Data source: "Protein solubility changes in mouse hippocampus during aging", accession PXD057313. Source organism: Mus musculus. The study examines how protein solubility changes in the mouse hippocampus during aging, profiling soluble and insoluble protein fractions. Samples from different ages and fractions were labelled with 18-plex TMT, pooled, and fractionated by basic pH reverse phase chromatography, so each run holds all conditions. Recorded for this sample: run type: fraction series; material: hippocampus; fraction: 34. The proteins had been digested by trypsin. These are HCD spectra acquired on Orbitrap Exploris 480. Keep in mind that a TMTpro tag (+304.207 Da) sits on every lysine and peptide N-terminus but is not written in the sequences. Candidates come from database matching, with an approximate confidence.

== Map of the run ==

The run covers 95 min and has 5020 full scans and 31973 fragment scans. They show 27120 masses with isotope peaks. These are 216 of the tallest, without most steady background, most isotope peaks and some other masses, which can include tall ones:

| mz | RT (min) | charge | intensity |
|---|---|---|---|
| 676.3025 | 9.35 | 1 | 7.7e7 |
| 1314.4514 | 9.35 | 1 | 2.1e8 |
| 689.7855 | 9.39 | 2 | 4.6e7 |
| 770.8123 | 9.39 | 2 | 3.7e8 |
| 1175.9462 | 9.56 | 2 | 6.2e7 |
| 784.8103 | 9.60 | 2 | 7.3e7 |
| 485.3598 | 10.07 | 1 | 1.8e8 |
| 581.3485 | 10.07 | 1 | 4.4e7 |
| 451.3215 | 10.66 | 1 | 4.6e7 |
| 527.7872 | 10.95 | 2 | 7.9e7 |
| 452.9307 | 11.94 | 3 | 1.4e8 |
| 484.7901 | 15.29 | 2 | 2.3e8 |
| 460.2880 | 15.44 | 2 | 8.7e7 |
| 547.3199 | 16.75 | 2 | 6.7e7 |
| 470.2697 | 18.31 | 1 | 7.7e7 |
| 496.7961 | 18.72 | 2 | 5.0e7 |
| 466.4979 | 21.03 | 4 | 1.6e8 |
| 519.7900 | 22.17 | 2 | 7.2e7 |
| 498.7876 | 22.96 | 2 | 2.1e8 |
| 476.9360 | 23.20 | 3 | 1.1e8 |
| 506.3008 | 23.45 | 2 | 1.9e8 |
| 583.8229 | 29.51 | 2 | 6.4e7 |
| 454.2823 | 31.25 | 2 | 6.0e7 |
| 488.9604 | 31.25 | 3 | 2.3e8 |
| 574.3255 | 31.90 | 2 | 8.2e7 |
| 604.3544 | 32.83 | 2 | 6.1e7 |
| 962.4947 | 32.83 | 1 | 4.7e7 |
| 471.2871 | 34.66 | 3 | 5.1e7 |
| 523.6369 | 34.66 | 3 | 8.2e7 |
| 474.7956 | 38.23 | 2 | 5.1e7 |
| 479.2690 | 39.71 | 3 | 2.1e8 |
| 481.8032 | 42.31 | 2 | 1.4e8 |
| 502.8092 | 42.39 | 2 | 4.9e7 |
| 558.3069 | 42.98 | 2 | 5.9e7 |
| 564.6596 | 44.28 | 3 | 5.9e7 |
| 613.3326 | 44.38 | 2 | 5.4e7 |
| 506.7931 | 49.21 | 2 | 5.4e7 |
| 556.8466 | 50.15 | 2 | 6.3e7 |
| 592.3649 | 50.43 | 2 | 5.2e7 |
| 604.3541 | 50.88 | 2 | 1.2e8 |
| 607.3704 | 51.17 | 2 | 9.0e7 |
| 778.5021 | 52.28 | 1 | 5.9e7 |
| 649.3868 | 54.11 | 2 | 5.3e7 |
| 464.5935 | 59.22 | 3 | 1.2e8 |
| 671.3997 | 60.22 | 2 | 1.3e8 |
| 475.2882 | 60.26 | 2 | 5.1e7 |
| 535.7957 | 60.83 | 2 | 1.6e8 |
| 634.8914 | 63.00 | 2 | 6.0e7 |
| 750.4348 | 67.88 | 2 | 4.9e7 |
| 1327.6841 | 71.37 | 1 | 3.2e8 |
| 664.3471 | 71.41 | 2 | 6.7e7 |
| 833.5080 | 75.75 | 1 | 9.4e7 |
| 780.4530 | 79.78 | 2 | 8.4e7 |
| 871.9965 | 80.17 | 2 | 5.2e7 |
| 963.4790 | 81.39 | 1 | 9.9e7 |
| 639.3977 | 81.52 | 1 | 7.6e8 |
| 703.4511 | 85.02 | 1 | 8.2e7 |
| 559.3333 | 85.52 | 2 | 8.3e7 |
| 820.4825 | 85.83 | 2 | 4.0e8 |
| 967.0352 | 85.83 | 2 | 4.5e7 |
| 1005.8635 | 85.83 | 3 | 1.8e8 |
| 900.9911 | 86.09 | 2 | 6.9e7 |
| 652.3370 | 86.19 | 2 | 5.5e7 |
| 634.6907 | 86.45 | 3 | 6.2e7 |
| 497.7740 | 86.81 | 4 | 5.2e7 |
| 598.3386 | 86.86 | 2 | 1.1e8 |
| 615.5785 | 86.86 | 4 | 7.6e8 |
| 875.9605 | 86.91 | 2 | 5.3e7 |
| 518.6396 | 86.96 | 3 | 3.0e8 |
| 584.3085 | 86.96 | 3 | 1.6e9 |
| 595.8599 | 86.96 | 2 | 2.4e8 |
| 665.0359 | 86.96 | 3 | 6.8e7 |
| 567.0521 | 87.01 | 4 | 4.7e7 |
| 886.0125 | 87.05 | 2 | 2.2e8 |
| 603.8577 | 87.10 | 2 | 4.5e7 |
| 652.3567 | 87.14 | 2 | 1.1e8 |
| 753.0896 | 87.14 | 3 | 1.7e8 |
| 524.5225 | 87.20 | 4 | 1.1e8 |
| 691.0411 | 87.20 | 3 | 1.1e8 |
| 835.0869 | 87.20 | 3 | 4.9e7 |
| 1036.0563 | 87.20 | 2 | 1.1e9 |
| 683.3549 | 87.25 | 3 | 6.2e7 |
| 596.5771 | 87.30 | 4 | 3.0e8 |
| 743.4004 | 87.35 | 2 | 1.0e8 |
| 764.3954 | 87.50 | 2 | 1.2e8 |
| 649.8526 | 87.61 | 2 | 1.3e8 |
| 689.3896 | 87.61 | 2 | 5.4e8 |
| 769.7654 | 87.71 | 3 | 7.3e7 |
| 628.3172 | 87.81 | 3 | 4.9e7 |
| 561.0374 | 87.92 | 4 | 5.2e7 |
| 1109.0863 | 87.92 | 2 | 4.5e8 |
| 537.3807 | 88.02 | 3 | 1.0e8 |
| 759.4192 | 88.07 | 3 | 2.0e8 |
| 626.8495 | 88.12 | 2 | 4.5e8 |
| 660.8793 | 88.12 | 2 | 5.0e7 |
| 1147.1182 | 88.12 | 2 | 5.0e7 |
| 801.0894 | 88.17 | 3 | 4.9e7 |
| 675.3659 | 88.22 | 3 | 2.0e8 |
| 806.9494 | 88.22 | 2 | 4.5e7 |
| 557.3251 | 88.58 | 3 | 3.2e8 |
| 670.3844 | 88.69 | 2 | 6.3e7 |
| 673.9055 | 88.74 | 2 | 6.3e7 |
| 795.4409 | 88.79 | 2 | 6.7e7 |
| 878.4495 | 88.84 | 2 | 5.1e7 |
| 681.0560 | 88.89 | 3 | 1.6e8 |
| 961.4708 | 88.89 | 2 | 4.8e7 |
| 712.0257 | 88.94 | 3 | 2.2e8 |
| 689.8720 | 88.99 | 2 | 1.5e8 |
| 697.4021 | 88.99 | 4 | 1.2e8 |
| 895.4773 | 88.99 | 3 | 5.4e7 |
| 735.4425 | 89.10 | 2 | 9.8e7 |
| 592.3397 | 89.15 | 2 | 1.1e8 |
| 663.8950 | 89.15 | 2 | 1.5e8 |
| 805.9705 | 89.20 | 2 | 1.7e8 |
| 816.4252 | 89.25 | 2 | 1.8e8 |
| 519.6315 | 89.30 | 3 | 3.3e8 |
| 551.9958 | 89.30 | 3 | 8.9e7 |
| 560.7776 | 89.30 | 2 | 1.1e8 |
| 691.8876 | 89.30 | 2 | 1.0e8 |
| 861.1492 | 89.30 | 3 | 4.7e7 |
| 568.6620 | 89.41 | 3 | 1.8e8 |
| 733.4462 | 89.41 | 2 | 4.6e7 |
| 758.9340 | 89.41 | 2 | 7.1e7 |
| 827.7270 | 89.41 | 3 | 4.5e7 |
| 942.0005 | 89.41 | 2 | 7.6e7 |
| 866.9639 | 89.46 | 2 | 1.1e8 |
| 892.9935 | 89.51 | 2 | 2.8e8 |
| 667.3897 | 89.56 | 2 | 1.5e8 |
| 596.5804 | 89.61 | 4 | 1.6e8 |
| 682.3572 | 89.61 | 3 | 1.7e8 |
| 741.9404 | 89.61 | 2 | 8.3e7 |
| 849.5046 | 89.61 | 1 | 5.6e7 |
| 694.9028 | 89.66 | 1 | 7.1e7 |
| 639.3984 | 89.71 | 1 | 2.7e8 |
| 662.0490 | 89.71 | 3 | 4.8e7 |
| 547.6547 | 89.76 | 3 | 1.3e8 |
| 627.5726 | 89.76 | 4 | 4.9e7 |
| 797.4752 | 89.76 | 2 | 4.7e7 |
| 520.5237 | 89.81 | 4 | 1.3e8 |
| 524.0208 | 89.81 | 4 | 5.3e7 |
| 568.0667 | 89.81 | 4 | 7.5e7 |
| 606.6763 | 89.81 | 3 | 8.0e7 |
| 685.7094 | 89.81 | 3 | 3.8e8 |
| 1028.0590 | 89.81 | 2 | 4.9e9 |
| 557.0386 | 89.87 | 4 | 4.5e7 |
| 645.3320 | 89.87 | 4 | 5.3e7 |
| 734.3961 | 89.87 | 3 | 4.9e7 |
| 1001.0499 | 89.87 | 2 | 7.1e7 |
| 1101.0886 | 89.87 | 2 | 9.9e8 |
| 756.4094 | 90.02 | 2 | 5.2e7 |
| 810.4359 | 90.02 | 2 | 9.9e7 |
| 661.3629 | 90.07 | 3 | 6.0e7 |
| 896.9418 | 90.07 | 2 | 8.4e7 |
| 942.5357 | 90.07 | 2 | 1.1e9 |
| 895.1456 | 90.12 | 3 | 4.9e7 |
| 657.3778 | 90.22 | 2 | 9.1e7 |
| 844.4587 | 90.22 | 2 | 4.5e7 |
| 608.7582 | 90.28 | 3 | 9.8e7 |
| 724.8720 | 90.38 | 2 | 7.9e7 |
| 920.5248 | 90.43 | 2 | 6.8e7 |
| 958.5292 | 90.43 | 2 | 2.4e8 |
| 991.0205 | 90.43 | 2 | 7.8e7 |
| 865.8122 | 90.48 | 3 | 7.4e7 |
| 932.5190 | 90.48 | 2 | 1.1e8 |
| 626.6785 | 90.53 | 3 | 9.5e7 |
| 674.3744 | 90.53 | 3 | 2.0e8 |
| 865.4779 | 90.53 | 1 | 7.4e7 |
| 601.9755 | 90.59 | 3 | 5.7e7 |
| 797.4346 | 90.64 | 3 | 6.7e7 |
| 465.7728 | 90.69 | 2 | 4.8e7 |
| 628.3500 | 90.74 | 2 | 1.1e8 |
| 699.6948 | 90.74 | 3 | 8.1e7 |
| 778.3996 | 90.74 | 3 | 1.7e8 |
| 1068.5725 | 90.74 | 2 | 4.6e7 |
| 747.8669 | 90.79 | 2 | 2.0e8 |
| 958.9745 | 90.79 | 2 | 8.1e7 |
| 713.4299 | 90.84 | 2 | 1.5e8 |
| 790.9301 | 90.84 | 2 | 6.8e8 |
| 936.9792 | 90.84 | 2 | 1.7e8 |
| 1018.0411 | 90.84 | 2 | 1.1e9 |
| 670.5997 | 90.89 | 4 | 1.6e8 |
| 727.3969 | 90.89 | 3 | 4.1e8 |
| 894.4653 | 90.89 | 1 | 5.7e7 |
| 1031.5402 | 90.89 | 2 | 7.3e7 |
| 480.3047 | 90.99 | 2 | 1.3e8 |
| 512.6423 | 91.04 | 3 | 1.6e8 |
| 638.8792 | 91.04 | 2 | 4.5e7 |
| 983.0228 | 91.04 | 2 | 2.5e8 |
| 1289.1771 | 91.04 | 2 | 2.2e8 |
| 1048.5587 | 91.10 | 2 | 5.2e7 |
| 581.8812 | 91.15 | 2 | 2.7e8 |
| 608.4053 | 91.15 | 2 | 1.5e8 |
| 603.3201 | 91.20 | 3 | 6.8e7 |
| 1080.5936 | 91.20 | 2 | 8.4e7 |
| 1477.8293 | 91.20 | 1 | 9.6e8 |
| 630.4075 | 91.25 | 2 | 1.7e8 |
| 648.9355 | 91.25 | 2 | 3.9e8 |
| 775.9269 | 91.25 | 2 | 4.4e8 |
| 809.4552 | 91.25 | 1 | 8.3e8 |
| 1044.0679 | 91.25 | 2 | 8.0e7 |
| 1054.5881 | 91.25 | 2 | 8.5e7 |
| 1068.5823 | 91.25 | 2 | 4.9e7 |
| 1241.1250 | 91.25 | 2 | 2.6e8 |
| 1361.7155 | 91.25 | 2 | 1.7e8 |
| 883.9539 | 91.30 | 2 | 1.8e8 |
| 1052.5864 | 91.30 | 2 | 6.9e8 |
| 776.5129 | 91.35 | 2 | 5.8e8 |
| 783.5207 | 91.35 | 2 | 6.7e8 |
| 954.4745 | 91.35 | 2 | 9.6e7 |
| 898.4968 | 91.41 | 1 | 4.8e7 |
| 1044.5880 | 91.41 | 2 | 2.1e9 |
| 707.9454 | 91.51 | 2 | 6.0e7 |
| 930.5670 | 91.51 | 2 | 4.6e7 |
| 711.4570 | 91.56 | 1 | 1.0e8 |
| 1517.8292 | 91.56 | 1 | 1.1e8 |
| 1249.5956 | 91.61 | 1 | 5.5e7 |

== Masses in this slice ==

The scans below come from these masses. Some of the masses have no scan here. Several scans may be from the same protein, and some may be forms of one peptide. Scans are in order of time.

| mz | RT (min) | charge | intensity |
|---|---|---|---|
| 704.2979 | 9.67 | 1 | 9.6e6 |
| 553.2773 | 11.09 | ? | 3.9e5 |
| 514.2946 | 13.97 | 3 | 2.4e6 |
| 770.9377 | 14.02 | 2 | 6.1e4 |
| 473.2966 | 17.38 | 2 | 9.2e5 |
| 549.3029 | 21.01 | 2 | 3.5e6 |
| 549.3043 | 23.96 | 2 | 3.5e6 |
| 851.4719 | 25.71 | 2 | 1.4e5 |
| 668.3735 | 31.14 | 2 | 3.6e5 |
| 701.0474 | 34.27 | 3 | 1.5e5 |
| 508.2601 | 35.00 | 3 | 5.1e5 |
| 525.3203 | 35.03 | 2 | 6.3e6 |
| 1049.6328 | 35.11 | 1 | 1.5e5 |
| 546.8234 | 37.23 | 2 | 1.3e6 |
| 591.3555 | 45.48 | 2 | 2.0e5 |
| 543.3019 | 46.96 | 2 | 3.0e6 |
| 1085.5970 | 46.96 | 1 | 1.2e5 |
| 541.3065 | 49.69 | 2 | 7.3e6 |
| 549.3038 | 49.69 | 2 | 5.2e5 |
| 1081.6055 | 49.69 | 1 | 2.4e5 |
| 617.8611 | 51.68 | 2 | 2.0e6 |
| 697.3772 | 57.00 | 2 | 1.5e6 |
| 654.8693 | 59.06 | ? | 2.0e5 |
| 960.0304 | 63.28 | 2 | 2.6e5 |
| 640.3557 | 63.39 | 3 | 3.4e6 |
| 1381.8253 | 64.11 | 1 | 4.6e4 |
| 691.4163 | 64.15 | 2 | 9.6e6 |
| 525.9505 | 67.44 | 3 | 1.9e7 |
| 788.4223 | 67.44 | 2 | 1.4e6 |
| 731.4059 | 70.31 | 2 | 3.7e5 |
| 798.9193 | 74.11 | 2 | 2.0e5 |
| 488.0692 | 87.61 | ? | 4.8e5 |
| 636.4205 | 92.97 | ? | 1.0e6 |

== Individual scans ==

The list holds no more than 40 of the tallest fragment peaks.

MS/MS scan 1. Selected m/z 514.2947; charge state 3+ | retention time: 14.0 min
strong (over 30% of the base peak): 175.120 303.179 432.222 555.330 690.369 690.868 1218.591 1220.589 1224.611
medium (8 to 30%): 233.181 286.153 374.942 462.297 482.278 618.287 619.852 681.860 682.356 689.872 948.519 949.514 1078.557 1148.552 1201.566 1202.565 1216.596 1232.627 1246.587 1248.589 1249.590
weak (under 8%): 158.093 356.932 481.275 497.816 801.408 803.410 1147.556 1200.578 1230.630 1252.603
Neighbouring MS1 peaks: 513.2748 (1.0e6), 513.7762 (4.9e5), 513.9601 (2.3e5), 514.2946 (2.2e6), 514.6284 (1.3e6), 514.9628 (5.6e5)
Peak assignments:
ion	m/z
y1 +R	175.12
y2 +Q	303.18
y3 +E	432.22
y5 +AD	618.29
b3 2+ +GKE	462.30
b4 2+ +A	497.82
b5 2+ +D	555.33
b6 2+ +E	619.85
y1-NH3	158.09
y2-NH3	286.15
Putative peptide: GKEADEQR (99%)
Source protein: PH and SEC7 domain-containing protein 1 (Psd, Q5DTT2)

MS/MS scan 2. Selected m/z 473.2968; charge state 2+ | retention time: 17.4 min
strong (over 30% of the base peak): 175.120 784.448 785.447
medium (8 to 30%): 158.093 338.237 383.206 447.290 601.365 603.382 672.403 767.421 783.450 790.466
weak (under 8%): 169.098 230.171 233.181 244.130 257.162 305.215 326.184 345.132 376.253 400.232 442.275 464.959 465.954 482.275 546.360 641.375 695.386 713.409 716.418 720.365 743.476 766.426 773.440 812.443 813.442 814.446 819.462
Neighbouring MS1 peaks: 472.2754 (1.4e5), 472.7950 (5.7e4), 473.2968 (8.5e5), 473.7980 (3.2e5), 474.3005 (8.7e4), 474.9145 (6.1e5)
Peak assignments:
ion	m/z
y1 +R	175.12
y4 +GPA	400.23
b1 +A	376.25
b2 +A	447.29
b3 +V	546.36
b4 +G	603.38
y1-NH3	158.09
y3-NH3	326.18
y4-NH3	383.21
y5-NH3	482.28
tag ion	305.22
Putative peptide: AAVGPAR (95%)
Source protein: FMR1 autosomal homolog 2 (Fxr2, A0A991EKZ2)

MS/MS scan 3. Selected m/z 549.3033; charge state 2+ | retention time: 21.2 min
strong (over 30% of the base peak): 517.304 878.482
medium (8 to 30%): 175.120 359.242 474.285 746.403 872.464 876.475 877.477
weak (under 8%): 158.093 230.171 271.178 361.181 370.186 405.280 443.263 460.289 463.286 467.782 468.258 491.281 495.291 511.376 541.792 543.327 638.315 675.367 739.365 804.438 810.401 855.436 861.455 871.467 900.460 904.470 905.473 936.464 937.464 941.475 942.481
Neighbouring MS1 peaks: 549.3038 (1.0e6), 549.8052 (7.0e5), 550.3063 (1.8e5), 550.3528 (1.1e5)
Peak assignments:
ion	m/z
y1 +R	175.12
y3 +AL	359.24
y4 +T	460.29
b2 +GE	491.28
b3 +M[Oxidation]	638.32
b4 +T	739.37
b5 +A	810.40
y1-NH3	158.09
y2-NH3	271.18
y4-NH3	443.26
y5-CH4SO	543.33
b4-CH4SO	675.37
b5-CH4SO	746.40
b6-H2O	905.47
a2	463.29
prec-CH4SO 2+	517.30
Putative peptide: GEM[Oxidation]TALR (99%)
Source protein: Cytoplasmic dynein 1 heavy chain 1 (Dync1h1, Q9JHU4)

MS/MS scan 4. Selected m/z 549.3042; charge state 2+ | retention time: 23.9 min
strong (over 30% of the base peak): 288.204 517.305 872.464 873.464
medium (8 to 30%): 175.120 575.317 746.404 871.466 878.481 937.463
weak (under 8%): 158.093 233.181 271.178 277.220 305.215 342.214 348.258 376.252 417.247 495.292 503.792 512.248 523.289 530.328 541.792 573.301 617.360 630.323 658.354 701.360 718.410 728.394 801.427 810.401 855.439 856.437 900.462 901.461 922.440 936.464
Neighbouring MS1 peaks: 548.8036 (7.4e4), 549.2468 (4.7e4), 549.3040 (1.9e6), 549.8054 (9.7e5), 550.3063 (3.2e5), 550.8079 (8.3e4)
Peak assignments:
ion	m/z
y1 +R	175.12
y2 +L	288.20
y3 +E	417.25
y5 +AS	575.32
b1 +A	376.25
b2 +M[Oxidation]	523.29
b5 +ASE	810.40
y1-NH3	158.09
y2-NH3	271.18
y6-CH4SO	658.35
b3-CH4SO	530.33
b4-CH4SO	617.36
b5-CH4SO	746.40
a1	348.26
a2	495.29
prec-CH4SO 2+	517.31
tag ion	305.22
Putative peptide: AM[Oxidation]ASELR (99%)
Source protein: PH and SEC7 domain-containing protein 1 (Psd, Q5DTT2)

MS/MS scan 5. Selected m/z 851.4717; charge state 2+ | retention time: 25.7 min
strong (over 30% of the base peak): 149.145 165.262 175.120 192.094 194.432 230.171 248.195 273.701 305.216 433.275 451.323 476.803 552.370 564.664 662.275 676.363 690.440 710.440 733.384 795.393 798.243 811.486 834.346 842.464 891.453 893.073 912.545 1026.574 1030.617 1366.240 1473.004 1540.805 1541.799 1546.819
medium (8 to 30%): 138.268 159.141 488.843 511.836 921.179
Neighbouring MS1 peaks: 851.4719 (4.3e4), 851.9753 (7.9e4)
Peak assignments:
ion	m/z
y1 +K	451.32
y2 +T	552.37
y4 +GT	710.44
y5 +T	811.49
y6 +T	912.55
y8 +GG	1026.57
b1 +Q	433.28
b3 +QD	676.36
b4 +G	733.38
b6 +GT	891.45
prec-H2O 2+	842.46
tag ion	305.22
Putative peptide: QQDGGTTGTTK (99%)
Source protein: Set1/Ash2 histone methyltransferase complex subunit ASH2 (Ash2l, Q91X20)

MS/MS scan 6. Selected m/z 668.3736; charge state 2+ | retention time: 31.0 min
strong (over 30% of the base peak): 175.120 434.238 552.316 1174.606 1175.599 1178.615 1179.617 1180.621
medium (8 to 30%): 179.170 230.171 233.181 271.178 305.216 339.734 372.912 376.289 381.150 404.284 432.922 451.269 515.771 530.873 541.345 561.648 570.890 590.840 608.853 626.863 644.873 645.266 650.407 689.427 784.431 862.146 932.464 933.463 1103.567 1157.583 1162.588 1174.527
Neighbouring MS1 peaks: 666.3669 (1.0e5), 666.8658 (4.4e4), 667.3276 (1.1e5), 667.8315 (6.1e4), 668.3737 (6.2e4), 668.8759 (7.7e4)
Peak assignments:
ion	m/z
y1 +R	175.12
y3 +YI	451.27
y4 +T	552.32
y7 +HQD	932.46
b1 +V	404.28
b2 +H	541.35
b4 +QD	784.43
y2-NH3	271.18
y3-NH3	434.24
b6-H2O 2+	515.77
a1	376.29
int HQD	381.15
tag ion	305.22
y7 isotope	933.46
Putative peptide: VHQDTYIR (98%)
Source protein: Engulfment and cell motility protein 2 (Elmo2, Q8BHL5)

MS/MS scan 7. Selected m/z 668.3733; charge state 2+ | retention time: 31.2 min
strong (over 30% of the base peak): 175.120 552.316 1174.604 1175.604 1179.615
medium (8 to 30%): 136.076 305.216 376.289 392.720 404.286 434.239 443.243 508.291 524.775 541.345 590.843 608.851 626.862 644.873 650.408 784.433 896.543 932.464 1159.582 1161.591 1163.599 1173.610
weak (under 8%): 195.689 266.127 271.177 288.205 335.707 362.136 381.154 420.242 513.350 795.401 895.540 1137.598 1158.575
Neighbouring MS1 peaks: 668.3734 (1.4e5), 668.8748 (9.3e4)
The same precursor as scan 6 and at about the same time. The peaks in common include scan 6's b1, b2, b4, y1, y4 and y7.
Peak assignments:
ion	m/z
y1 +R	175.12
y2 +I	288.21
y4 +TY	552.32
y6 +QD	795.40
y7 +H	932.46
b1 +V	404.29
b2 +H	541.35
b4 +QD	784.43
b4 2+	392.72
b5 2+ +T	443.24
b6 2+ +Y	524.78
y2-NH3	271.18
y3-NH3	434.24
a1	376.29
a2	513.35
int HQ	266.13
int HQD	381.15
Y immonium	136.08
tag ion	305.22
Putative peptide: VHQDTYIR (99%)
Source protein: Engulfment and cell motility protein 2 (Elmo2, Q8BHL5)

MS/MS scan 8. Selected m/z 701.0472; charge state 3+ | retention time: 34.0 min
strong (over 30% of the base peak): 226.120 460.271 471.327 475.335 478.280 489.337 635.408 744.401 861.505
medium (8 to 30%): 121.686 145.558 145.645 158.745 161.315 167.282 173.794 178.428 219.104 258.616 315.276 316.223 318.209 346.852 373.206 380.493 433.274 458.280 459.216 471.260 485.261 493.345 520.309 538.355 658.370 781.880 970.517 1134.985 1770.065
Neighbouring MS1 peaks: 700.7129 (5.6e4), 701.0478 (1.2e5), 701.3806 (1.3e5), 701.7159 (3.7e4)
Peak assignments:
ion	m/z
y2 +SK	538.36
y3 +P	635.41
y3 2+	318.21
y5 +PE	861.51
b1 +Q	433.27
b2 +S	520.31
b4 +HS	744.40
b6 2+ +PQ	485.26
Putative peptide: QSHSPQPSSPEPSK (99%)
Source protein: Junctophilin-1 (Jph1, Q9ET80)

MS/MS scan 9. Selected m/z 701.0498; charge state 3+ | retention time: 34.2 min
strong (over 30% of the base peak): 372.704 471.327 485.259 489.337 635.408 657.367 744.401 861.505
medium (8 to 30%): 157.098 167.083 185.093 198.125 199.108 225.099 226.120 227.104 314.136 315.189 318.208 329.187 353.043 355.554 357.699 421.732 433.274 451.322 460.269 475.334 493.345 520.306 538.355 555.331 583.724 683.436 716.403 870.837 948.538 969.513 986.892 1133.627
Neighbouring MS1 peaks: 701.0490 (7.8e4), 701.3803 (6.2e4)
Same precursor as scan 8 and at about the same time. Shared peaks include scan 8's b1, b2, b4, b6 2+, y2, y3, y3 2+ and y5.
Peak assignments:
ion	m/z
y1 +K	451.32
y2 +S	538.36
y3 +P	635.41
y3 2+	318.21
y5 +PE	861.51
y6 +S	948.54
b1 +Q	433.27
b2 +S	520.31
b3 +H	657.37
b3 2+	329.19
b4 +S	744.40
b4 2+	372.70
b6 +PQ	969.51
b6 2+	485.26
a4	716.40
int SP-CO	157.10
int SP-H2O	167.08
int SP	185.09
int PQ-CO	198.13
int PE-CO	199.11
int SH	225.10
int PQ	226.12
int PE	227.10
int SPE	314.14
Putative peptide: QSHSPQPSSPEPSK (99%)
Source protein: Junctophilin-1 (Jph1, Q9ET80)

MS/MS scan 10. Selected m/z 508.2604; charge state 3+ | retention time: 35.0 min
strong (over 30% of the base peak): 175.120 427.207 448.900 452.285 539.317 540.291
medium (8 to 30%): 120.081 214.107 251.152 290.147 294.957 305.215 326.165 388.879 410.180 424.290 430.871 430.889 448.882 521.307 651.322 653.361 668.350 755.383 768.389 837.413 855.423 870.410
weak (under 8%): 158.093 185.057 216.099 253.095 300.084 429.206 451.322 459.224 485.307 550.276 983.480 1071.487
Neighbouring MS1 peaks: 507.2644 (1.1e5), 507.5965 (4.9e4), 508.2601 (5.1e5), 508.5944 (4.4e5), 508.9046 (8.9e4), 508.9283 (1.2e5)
Peak assignments:
ion	m/z
y1 +R	175.12
y2 +D	290.15
y3 +H	427.21
y3 2+	214.11
y4 +L	540.29
y5 +Q	668.35
y6 +S	755.38
y7 +D	870.41
y9 +SN	1071.49
b1 +F	452.29
b2 +S	539.32
b3 +N	653.36
b4 +D	768.39
b5 +S	855.42
b6 +Q	983.48
y1-NH3	158.09
y3-NH3	410.18
y5-NH3	651.32
y5-NH3 2+	326.17
b2-H2O	521.31
b5-H2O	837.41
a1	424.29
int SQ	216.10
int LH	251.15
int HD	253.10
F immonium	120.08
tag ion	305.22
Putative peptide: FSNDSQLHDR (99%)
Source protein: E3 ubiquitin-protein ligase RNF115 (Rnf115, Q9D0C1)

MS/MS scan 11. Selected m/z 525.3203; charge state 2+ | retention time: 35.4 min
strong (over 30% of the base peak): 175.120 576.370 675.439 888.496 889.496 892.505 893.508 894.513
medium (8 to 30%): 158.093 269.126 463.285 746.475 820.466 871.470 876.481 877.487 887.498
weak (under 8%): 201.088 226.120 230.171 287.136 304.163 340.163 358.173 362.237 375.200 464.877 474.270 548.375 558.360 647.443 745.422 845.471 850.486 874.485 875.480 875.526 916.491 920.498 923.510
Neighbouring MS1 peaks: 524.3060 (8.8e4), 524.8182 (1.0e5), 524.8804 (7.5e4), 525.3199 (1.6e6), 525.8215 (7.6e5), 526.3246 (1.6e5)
Peak assignments:
ion	m/z
y1 +R	175.12
y2 +E	304.16
y3 +A	375.20
y4 +V	474.27
b1 +G	362.24
b2 +T	463.29
b3 +L	576.37
b4 +V	675.44
b5 +A	746.48
b6 +E	875.53
y1-NH3	158.09
y2-NH3	287.14
y3-NH3	358.17
b3-H2O	558.36
a3	548.38
a4	647.44
Putative peptide: GTLVAER (99%)
Source protein: Coronin-1B (Coro1b, Q9WUM3)

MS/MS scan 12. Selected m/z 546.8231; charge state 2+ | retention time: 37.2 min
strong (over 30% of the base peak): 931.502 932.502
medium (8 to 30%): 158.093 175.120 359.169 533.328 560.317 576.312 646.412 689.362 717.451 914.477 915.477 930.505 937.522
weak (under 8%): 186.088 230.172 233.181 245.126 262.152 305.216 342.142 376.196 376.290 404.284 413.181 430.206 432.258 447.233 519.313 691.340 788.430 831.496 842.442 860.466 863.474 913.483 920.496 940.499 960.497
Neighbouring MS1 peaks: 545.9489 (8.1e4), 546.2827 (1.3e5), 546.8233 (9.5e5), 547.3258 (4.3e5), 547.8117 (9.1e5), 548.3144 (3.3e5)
Peak assignments:
ion	m/z
y1 +R	175.12
y2 +S	262.15
y3 +N	376.20
y4 +A	447.23
y5 +I	560.32
y6 +E	689.36
b1 +V	404.28
b2 +E	533.33
b3 +I	646.41
b4 +A	717.45
b5 +N	831.50
y1-NH3	158.09
y2-NH3	245.13
y3-NH3	359.17
y4-NH3	430.21
a1	376.29
tag ion	305.22
Putative peptide: VEIANSR (99%)
Source protein: Junctophilin-1 (Jph1, Q9ET80)

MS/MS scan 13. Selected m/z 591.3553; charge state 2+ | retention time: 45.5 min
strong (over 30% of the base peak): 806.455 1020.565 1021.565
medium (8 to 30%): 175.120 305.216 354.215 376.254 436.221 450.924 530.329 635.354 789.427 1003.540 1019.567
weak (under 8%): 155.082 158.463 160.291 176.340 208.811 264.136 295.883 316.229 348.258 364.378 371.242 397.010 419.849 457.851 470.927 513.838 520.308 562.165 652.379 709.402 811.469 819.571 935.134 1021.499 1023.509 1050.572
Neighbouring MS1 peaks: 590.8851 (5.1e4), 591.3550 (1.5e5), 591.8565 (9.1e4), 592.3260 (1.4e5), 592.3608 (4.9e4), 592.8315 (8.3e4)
Peak assignments:
ion	m/z
y1 +R	175.12
y3 +PV	371.24
y6 +PPS	652.38
y7 +G	709.40
y8 +P	806.46
b1 +A	376.25
b3 +PG	530.33
b6 +PPS	811.47
y3-NH3	354.22
y6-NH3	635.35
y8-NH3	789.43
a1	348.26
int PGPPS	436.22
tag ion	305.22
Putative peptide: APGPPSPVR (99%)
Source protein: IQ motif and Sec7 domain 2 (Iqsec2, A0A9L6KDT1)

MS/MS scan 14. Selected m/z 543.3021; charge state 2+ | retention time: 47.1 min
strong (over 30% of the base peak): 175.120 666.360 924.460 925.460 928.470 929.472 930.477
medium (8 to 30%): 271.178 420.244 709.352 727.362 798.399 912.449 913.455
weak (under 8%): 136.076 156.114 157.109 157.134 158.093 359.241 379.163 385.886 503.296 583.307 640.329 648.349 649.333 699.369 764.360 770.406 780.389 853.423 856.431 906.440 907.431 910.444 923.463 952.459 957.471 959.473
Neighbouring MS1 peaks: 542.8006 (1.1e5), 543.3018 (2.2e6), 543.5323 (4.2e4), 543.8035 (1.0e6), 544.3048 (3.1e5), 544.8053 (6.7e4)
Peak assignments:
ion	m/z
y1 +R	175.12
y3 +AL	359.24
y5 +GS	503.30
y6 +Y	666.36
b1 +D	420.24
b2 +Y	583.31
b3 +G	640.33
b4 +S	727.36
b5 +A	798.40
y1-H2O	157.11
y1-NH3	158.09
y2-NH3	271.18
y6-H2O	648.35
y6-NH3	649.33
b4-H2O	709.35
b5-H2O	780.39
a4	699.37
a5	770.41
int YGSA	379.16
Y immonium	136.08
Putative peptide: DYGSALR (99%)
Source protein: Protein tweety homolog 1 (Ttyh1, Q9D3A9)

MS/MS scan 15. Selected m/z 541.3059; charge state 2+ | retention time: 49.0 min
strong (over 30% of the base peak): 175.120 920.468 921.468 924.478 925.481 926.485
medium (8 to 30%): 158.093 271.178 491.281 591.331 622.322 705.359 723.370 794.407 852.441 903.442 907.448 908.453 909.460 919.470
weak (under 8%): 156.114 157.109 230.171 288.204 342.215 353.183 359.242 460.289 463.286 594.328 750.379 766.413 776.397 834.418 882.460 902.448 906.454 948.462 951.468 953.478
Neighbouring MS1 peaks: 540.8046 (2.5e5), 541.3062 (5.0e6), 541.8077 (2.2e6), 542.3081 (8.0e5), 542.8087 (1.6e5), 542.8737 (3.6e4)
Compared with scan 3, the neutral mass is about 15.99 Da lighter. The peaks in common include that scan's b2, y1, y3 and y4. Shifted by that mass: scan 3's b3 to 622.32, b4 to 723.37, b5 to 794.41.
Peak assignments:
ion	m/z
y1 +R	175.12
y2 +L	288.20
y3 +A	359.24
y4 +T	460.29
y5 +M	591.33
b2 +GE	491.28
b3 +M	622.32
b4 +T	723.37
b5 +A	794.41
y1-H2O	157.11
y1-NH3	158.09
y2-NH3	271.18
y3-NH3	342.22
b4-H2O	705.36
b5-H2O	776.40
a2	463.29
a3	594.33
a5	766.41
Putative peptide: GEMTALR (99%)
Source protein: Cytoplasmic dynein 1 heavy chain 1 (Dync1h1, Q9JHU4)

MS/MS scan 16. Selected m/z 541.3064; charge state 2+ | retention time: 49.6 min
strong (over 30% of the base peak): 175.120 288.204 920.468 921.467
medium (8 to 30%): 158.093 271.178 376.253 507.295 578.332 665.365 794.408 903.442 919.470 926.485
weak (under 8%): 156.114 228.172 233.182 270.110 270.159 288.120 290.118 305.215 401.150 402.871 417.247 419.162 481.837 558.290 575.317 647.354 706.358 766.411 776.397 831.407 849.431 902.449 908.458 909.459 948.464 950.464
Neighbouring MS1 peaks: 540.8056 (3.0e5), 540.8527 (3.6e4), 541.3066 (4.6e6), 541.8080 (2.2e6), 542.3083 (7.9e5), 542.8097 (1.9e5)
Against scan 4, the neutral mass is about 16.00 Da lighter. The peaks in common include that scan's b1, y1, y2, y3 and y5. Moved by the same mass: scan 4's b2 to 507.30, b5 to 794.41.
Peak assignments:
ion	m/z
y1 +R	175.12
y2 +L	288.20
y3 +E	417.25
y5 +AS	575.32
y6 +M	706.36
b1 +A	376.25
b2 +M	507.30
b3 +A	578.33
b4 +S	665.37
b5 +E	794.41
y1-NH3	158.09
y2-NH3	271.18
y5-NH3	558.29
b4-H2O	647.35
b5-H2O	776.40
a5	766.41
int ASE-H2O	270.11
int ASE	288.12
int MAS	290.12
int MASE	419.16
tag ion	305.22
Putative peptide: AMASELR (99%)
Source protein: PH and SEC7 domain-containing protein 1 (Psd, Q5DTT2)

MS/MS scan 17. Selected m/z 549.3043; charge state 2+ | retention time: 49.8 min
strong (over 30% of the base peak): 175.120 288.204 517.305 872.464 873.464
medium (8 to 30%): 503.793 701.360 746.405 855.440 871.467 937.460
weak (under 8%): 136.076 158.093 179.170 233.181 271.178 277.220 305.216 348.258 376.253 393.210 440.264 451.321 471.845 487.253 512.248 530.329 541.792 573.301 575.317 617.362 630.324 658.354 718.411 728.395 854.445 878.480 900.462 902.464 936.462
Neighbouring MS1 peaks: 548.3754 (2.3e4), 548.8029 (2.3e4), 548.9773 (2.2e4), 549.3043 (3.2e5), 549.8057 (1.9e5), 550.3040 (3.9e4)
Same precursor as scan 4, but 26 min later. The peaks in common include that scan's b1, y1, y2 and y5.
Peak assignments:
ion	m/z
y1 +R	175.12
y2 +L	288.20
y5 +ASE	575.32
b1 +A	376.25
y1-NH3	158.09
y2-NH3	271.18
y4-NH3	487.25
y6-CH4SO	658.35
b3-CH4SO	530.33
b4-CH4SO	617.36
b5-CH4SO	746.41
a1	348.26
prec-CH4SO 2+	517.31
tag ion	305.22
Putative peptide: AM[Oxidation]ASELR (98%)
Source protein: PH and SEC7 domain-containing protein 1 (Psd, Q5DTT2)

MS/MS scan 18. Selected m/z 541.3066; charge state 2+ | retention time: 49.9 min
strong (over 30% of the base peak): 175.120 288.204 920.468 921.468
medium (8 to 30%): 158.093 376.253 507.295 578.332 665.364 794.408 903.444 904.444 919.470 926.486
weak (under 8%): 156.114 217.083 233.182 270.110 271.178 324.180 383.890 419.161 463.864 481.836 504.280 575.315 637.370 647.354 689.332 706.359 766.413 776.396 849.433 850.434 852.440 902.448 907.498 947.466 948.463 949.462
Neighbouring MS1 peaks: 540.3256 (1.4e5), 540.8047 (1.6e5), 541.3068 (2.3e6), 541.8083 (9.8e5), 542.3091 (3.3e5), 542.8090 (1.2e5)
The same precursor as scan 16 and at about the same time. Shared peaks include scan 16's b2, b3, b4, b5, y1, y2, y5 and y6.
Peak assignments:
ion	m/z
y1 +R	175.12
y2 +L	288.20
y4 +SE	504.28
y5 +A	575.32
y6 +M	706.36
b1 +A	376.25
b2 +M	507.30
b3 +A	578.33
b4 +S	665.36
b5 +E	794.41
b6 +L	907.50
y1-NH3	158.09
y2-NH3	271.18
y6-NH3	689.33
b4-H2O	647.35
b5-H2O	776.40
a4	637.37
a5	766.41
int MASE	419.16
Putative peptide: AMASELR (99%)
Source protein: PH and SEC7 domain-containing protein 1 (Psd, Q5DTT2)

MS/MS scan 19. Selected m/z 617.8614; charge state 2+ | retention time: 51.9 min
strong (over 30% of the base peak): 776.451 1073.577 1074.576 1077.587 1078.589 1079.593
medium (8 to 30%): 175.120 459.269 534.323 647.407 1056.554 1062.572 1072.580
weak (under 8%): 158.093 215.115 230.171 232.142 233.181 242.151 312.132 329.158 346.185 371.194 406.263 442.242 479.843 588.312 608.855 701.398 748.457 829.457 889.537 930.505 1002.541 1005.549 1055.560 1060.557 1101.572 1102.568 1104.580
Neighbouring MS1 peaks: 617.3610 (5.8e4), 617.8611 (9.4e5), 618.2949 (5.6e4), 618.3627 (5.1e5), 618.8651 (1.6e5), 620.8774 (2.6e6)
Peak assignments:
ion	m/z
y1 +R	175.12
y2 +G	232.14
y3 +N	346.19
y4 +I	459.27
y5 +E	588.31
y6 +L	701.40
y7 +Q	829.46
b1 +T	406.26
b2 +Q	534.32
b3 +L	647.41
b4 +E	776.45
b5 +I	889.54
y1-NH3	158.09
y2-NH3	215.12
y3-NH3	329.16
y4-NH3	442.24
a4	748.46
prec-H2O 2+	608.86
int QLE	371.19
Putative peptide: TQLEINGR (99%)
Source protein: Muscleblind-like protein 1 (Mbnl1, Q9JKP5) (or a close relative)

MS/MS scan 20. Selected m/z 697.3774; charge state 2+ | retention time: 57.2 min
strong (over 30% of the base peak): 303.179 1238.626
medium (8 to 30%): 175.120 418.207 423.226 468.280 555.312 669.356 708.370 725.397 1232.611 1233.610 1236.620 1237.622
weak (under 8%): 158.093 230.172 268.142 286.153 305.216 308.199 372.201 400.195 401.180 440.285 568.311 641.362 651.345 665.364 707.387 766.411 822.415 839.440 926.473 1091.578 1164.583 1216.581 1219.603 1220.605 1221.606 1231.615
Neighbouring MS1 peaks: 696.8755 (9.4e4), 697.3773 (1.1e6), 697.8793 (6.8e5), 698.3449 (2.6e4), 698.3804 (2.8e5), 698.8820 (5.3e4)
Peak assignments:
ion	m/z
y1 +R	175.12
y3 +RH	468.28
y4 +S	555.31
y6 +NP	766.41
b5	839.44
b6 +S	926.47
y1-NH3	158.09
b5-NH3	822.42
tag ion	305.22
Putative peptide: EHGNPSRHR (90%)
Source protein: Apolipoprotein L6 (Apol6, Q3UN08)

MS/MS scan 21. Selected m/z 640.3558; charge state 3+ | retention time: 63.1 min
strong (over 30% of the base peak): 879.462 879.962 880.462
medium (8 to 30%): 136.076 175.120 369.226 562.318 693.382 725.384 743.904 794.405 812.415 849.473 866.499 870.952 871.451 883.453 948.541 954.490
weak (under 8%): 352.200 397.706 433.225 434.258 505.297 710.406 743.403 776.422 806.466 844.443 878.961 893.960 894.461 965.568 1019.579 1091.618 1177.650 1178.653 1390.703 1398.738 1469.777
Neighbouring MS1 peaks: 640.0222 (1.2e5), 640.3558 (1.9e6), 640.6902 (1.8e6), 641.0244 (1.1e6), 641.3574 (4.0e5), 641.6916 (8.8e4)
Peak assignments:
ion	m/z
y1 +R	175.12
y3 +PP	369.23
y6 +GQR	710.41
y8 +GV	866.50
y9 +V	965.57
y15 2+	743.40
b1 +E	434.26
b2 +A	505.30
b3 +G	562.32
b4 +Y	725.38
b5 +S	812.42
b6 +A	883.45
b7 +A	954.49
y3-NH3	352.20
y6-NH3	693.38
y8-NH3	849.47
y9-NH3	948.54
y10-NH3	1019.58
y12-NH3	1177.65
b5-H2O	794.41
Y immonium	136.08
y12-NH3 isotope	1178.65
Putative peptide: EAGYSAAVGVGQRPPR (99%)
Source protein: IQ motif and Sec7 domain 2 (Iqsec2, A0A9L6KDT1)

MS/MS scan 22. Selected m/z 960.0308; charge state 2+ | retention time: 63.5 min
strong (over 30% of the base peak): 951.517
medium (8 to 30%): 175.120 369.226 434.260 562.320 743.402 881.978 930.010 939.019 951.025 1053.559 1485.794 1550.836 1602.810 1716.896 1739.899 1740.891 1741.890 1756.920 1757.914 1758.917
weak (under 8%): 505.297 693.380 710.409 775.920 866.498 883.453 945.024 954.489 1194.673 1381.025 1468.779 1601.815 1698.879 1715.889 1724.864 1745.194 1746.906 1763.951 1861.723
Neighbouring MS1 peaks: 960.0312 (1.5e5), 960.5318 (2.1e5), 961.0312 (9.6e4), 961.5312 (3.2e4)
The same neutral mass as scan 21, at another charge and at about the same time. The peaks in common include that scan's b3, b6, b7, y1, y3, y6, y8 and y15 2+.
Peak assignments:
ion	m/z
y1 +R	175.12
y3 +PP	369.23
y6 +GQR	710.41
y8 +GV	866.50
y12	1194.67
y15 +AGY	1485.79
y15 2+	743.40
b1 +E	434.26
b2 +A	505.30
b3 +G	562.32
b6 +YSA	883.45
b7 +A	954.49
b8 +V	1053.56
b13	1550.84
b13 2+	775.92
y6-NH3	693.38
y15-NH3	1468.78
prec-H2O 2+	951.03
prec-NH3 2+	951.52
Putative peptide: EAGYSAAVGVGQRPPR (99%)
Source protein: IQ motif and Sec7 domain 2 (Iqsec2, A0A9L6KDT1)

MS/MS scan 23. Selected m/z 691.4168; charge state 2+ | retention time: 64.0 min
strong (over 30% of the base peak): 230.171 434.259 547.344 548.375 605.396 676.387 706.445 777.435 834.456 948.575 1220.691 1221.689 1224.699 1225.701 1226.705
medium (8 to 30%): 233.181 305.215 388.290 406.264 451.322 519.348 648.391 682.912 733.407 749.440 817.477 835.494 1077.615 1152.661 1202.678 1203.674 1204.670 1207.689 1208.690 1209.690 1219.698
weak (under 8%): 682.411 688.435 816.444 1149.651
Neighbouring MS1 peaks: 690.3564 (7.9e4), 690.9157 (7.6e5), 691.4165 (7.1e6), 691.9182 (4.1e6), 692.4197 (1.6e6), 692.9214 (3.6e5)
Peak assignments:
ion	m/z
y1 +K	451.32
y2 +P	548.38
y3 +G	605.40
y4 +T	706.45
y5 +E	835.49
y6 +L	948.58
b1 +E	434.26
b2 +L	547.34
b3 +E	676.39
b4 +T	777.44
b5 +G	834.46
y4-H2O	688.44
y5-H2O	817.48
b5-H2O	816.44
a1	406.26
a2	519.35
a3	648.39
a4	749.44
prec-H2O 2+	682.41
tag ion	305.22
prec-H2O 2+ isotope	682.91
Putative peptide: ELETGPK (99%)
Source protein: Src substrate cortactin (Cttn, Q60598)

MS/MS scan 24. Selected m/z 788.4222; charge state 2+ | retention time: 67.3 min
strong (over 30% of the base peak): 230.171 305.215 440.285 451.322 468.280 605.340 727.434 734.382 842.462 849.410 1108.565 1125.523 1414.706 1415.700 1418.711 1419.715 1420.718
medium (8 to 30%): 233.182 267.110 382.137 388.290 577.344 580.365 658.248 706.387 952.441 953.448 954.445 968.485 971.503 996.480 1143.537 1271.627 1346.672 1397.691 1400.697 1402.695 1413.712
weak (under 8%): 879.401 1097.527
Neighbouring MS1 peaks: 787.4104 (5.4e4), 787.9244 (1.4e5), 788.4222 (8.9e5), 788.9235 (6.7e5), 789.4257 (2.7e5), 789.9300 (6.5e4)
Peak assignments:
ion	m/z
y1 +K	451.32
y2 +E	580.37
y3 +F	727.43
y4 +D	842.46
y5 +E	971.50
y6 +H	1108.57
b1 +Y	468.28
b2 +H	605.34
b3 +E	734.38
b4 +D	849.41
b5 +F	996.48
b6 +E	1125.52
a1	440.29
a2	577.34
a3	706.39
a5	968.49
a6	1097.53
int HE	267.11
int HED	382.14
tag ion	305.22
Putative peptide: YHEDFEK (99%)
Source protein: LIM zinc-binding domain-containing Nebulette (Nebl, Q9DC07)

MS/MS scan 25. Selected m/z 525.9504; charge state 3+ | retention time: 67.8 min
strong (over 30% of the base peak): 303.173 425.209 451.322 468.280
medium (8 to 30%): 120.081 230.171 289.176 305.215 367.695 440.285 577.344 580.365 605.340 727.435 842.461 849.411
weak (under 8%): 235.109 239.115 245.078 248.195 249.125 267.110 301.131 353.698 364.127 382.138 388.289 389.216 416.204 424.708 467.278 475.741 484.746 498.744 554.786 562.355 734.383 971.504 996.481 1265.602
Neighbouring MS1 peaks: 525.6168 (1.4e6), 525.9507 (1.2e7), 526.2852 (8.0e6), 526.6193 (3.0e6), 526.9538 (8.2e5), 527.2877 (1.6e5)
Same neutral mass as scan 24, at another charge and at about the same time. Recurring here: that scan's b3, b4, b5, y1, y2, y3, y4 and y5.
Peak assignments:
ion	m/z
y1 +K	451.32
y2 +E	580.37
y3 +F	727.44
y4 +D	842.46
y5 +E	971.50
y6 2+ +H	554.79
b1 +Y	468.28
b2 +H	605.34
b2 2+	303.17
b3 +E	734.38
b3 2+	367.70
b4 +D	849.41
b4 2+	425.21
b5 +F	996.48
b5 2+	498.74
y2-H2O	562.36
b4-H2O 2+	416.20
a1	440.29
a2	577.34
int HE-CO	239.12
int ED	245.08
int HE	267.11
int HED-H2O	364.13
int HED	382.14
F immonium	120.08
tag ion	305.22
Putative peptide: YHEDFEK (99%)
Source protein: LIM zinc-binding domain-containing Nebulette (Nebl, Q9DC07)

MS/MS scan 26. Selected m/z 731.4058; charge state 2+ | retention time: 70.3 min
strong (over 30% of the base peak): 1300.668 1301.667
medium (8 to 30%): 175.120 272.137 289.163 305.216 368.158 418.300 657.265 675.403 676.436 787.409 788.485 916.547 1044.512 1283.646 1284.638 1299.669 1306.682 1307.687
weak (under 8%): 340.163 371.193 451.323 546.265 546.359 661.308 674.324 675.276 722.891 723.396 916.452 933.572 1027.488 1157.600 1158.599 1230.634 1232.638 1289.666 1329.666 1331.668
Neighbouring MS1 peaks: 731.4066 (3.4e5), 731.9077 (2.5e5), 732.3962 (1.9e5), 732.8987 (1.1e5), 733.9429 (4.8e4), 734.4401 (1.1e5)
Peak assignments:
ion	m/z
y1 +R	175.12
y2 +N	289.16
y4 +QE	546.27
y5 +Q	674.32
y6 +L	787.41
y7 +E	916.45
y8 +Q	1044.51
b1 +L	418.30
b2 +Q	546.36
b3 +E	675.40
b4 +L	788.49
b5 +Q	916.55
y2-NH3	272.14
y8-NH3	1027.49
prec-NH3 2+	722.89
int QEL	371.19
tag ion	305.22
prec-NH3 2+ isotope	723.40
Putative peptide: LQELQQENR (99%)
Source protein: A-kinase anchor protein 9 (Akap9, Q70FJ1)

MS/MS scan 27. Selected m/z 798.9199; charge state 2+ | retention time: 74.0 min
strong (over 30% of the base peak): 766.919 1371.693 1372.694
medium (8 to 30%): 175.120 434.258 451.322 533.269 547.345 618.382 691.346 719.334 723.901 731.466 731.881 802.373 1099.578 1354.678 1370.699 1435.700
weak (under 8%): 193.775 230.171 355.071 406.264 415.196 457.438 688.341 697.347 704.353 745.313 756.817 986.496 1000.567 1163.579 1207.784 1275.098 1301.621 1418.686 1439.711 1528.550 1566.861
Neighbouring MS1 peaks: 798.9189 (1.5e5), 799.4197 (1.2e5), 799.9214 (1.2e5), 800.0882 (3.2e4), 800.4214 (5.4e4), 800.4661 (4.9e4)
Peak assignments:
ion	m/z
y1 +R	175.12
y4 +TQE	533.27
y6 +GE	719.33
y10	1163.58
b1 +E	434.26
b2 +L	547.35
b3 +A	618.38
b4 +L	731.47
y3-NH3	415.20
y7-CH4SO	802.37
y9-CH4SO	986.50
y10-CH4SO	1099.58
b7-CH4SO	1000.57
a1	406.26
prec-CH4SO 2+	766.92
Putative peptide: ELALM[Oxidation]GETQER (99%)
Source protein: PH and SEC7 domain-containing protein 1 (Psd, Q5DTT2)

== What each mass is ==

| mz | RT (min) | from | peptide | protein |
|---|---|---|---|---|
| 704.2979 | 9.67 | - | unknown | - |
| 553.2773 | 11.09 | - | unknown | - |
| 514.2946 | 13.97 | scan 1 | GKEADEQR | Psd |
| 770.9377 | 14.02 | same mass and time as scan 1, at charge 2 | GKEADEQR | Psd |
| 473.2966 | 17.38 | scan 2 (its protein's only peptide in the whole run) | AAVGPAR | Fxr2 (rests on one peptide) |
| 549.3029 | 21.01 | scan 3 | GEM[Oxidation]TALR | Dync1h1 |
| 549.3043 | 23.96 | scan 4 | AM[Oxidation]ASELR | Psd |
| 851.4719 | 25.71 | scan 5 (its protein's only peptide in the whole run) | QQDGGTTGTTK | Ash2l (rests on one peptide) |
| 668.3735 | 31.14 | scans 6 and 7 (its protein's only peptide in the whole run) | VHQDTYIR | Elmo2 (rests on one peptide) |
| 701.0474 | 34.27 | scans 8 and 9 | QSHSPQPSSPEPSK | Jph1 |
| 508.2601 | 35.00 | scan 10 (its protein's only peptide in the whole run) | FSNDSQLHDR | Rnf115 (rests on one peptide) |
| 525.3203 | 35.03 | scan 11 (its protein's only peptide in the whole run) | GTLVAER | Coro1b (rests on one peptide) |
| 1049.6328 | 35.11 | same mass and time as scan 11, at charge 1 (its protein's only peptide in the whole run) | GTLVAER | Coro1b (rests on one peptide) |
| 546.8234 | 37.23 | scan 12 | VEIANSR | Jph1 |
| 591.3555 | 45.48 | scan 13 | APGPPSPVR | Iqsec2 |
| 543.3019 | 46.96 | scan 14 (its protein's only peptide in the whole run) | DYGSALR | Ttyh1 (rests on one peptide) |
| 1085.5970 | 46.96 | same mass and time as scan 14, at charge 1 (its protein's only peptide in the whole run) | DYGSALR | Ttyh1 (rests on one peptide) |
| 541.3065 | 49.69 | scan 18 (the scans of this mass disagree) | AMASELR | Psd |
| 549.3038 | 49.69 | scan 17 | AM[Oxidation]ASELR | Psd |
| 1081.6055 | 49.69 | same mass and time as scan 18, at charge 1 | AMASELR | Psd |
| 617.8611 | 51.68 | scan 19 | TQLEINGR | Mbnl1 (or a close relative) |
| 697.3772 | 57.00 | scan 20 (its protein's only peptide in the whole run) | EHGNPSRHR | Apol6 (rests on one peptide) |
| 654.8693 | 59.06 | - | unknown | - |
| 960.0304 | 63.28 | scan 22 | EAGYSAAVGVGQRPPR | Iqsec2 |
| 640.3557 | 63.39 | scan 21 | EAGYSAAVGVGQRPPR | Iqsec2 |
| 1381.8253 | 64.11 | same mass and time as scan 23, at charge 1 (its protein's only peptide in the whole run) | ELETGPK | Cttn (rests on one peptide) |
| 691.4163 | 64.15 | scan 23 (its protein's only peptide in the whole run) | ELETGPK | Cttn (rests on one peptide) |
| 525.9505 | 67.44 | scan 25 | YHEDFEK | Nebl |
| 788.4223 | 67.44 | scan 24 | YHEDFEK | Nebl |
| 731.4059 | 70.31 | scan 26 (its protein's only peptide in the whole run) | LQELQQENR | Akap9 (rests on one peptide) |
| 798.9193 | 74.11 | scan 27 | ELALM[Oxidation]GETQER | Psd |
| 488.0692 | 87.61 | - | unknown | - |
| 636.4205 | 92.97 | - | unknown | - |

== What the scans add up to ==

- Scans 1, 4, 16, 17, 18 and 27: 3 peptides of PH and SEC7 domain-containing protein 1 (Psd, Q5DTT2). These scans cover residues 615-625, 913-919 and 932-939 of its 1024 residues.
- Scans 8, 9 and 12: 2 peptides of Junctophilin-1 (Jph1, Q9ET80). These scans cover residues 374-380 and 472-485 of its 660 residues.
- Scans 13, 21 and 22: 2 peptides of IQ motif and Sec7 domain 2 (Iqsec2, A0A9L6KDT1). These scans cover residues 8-16 and 238-253 of its 1532 residues.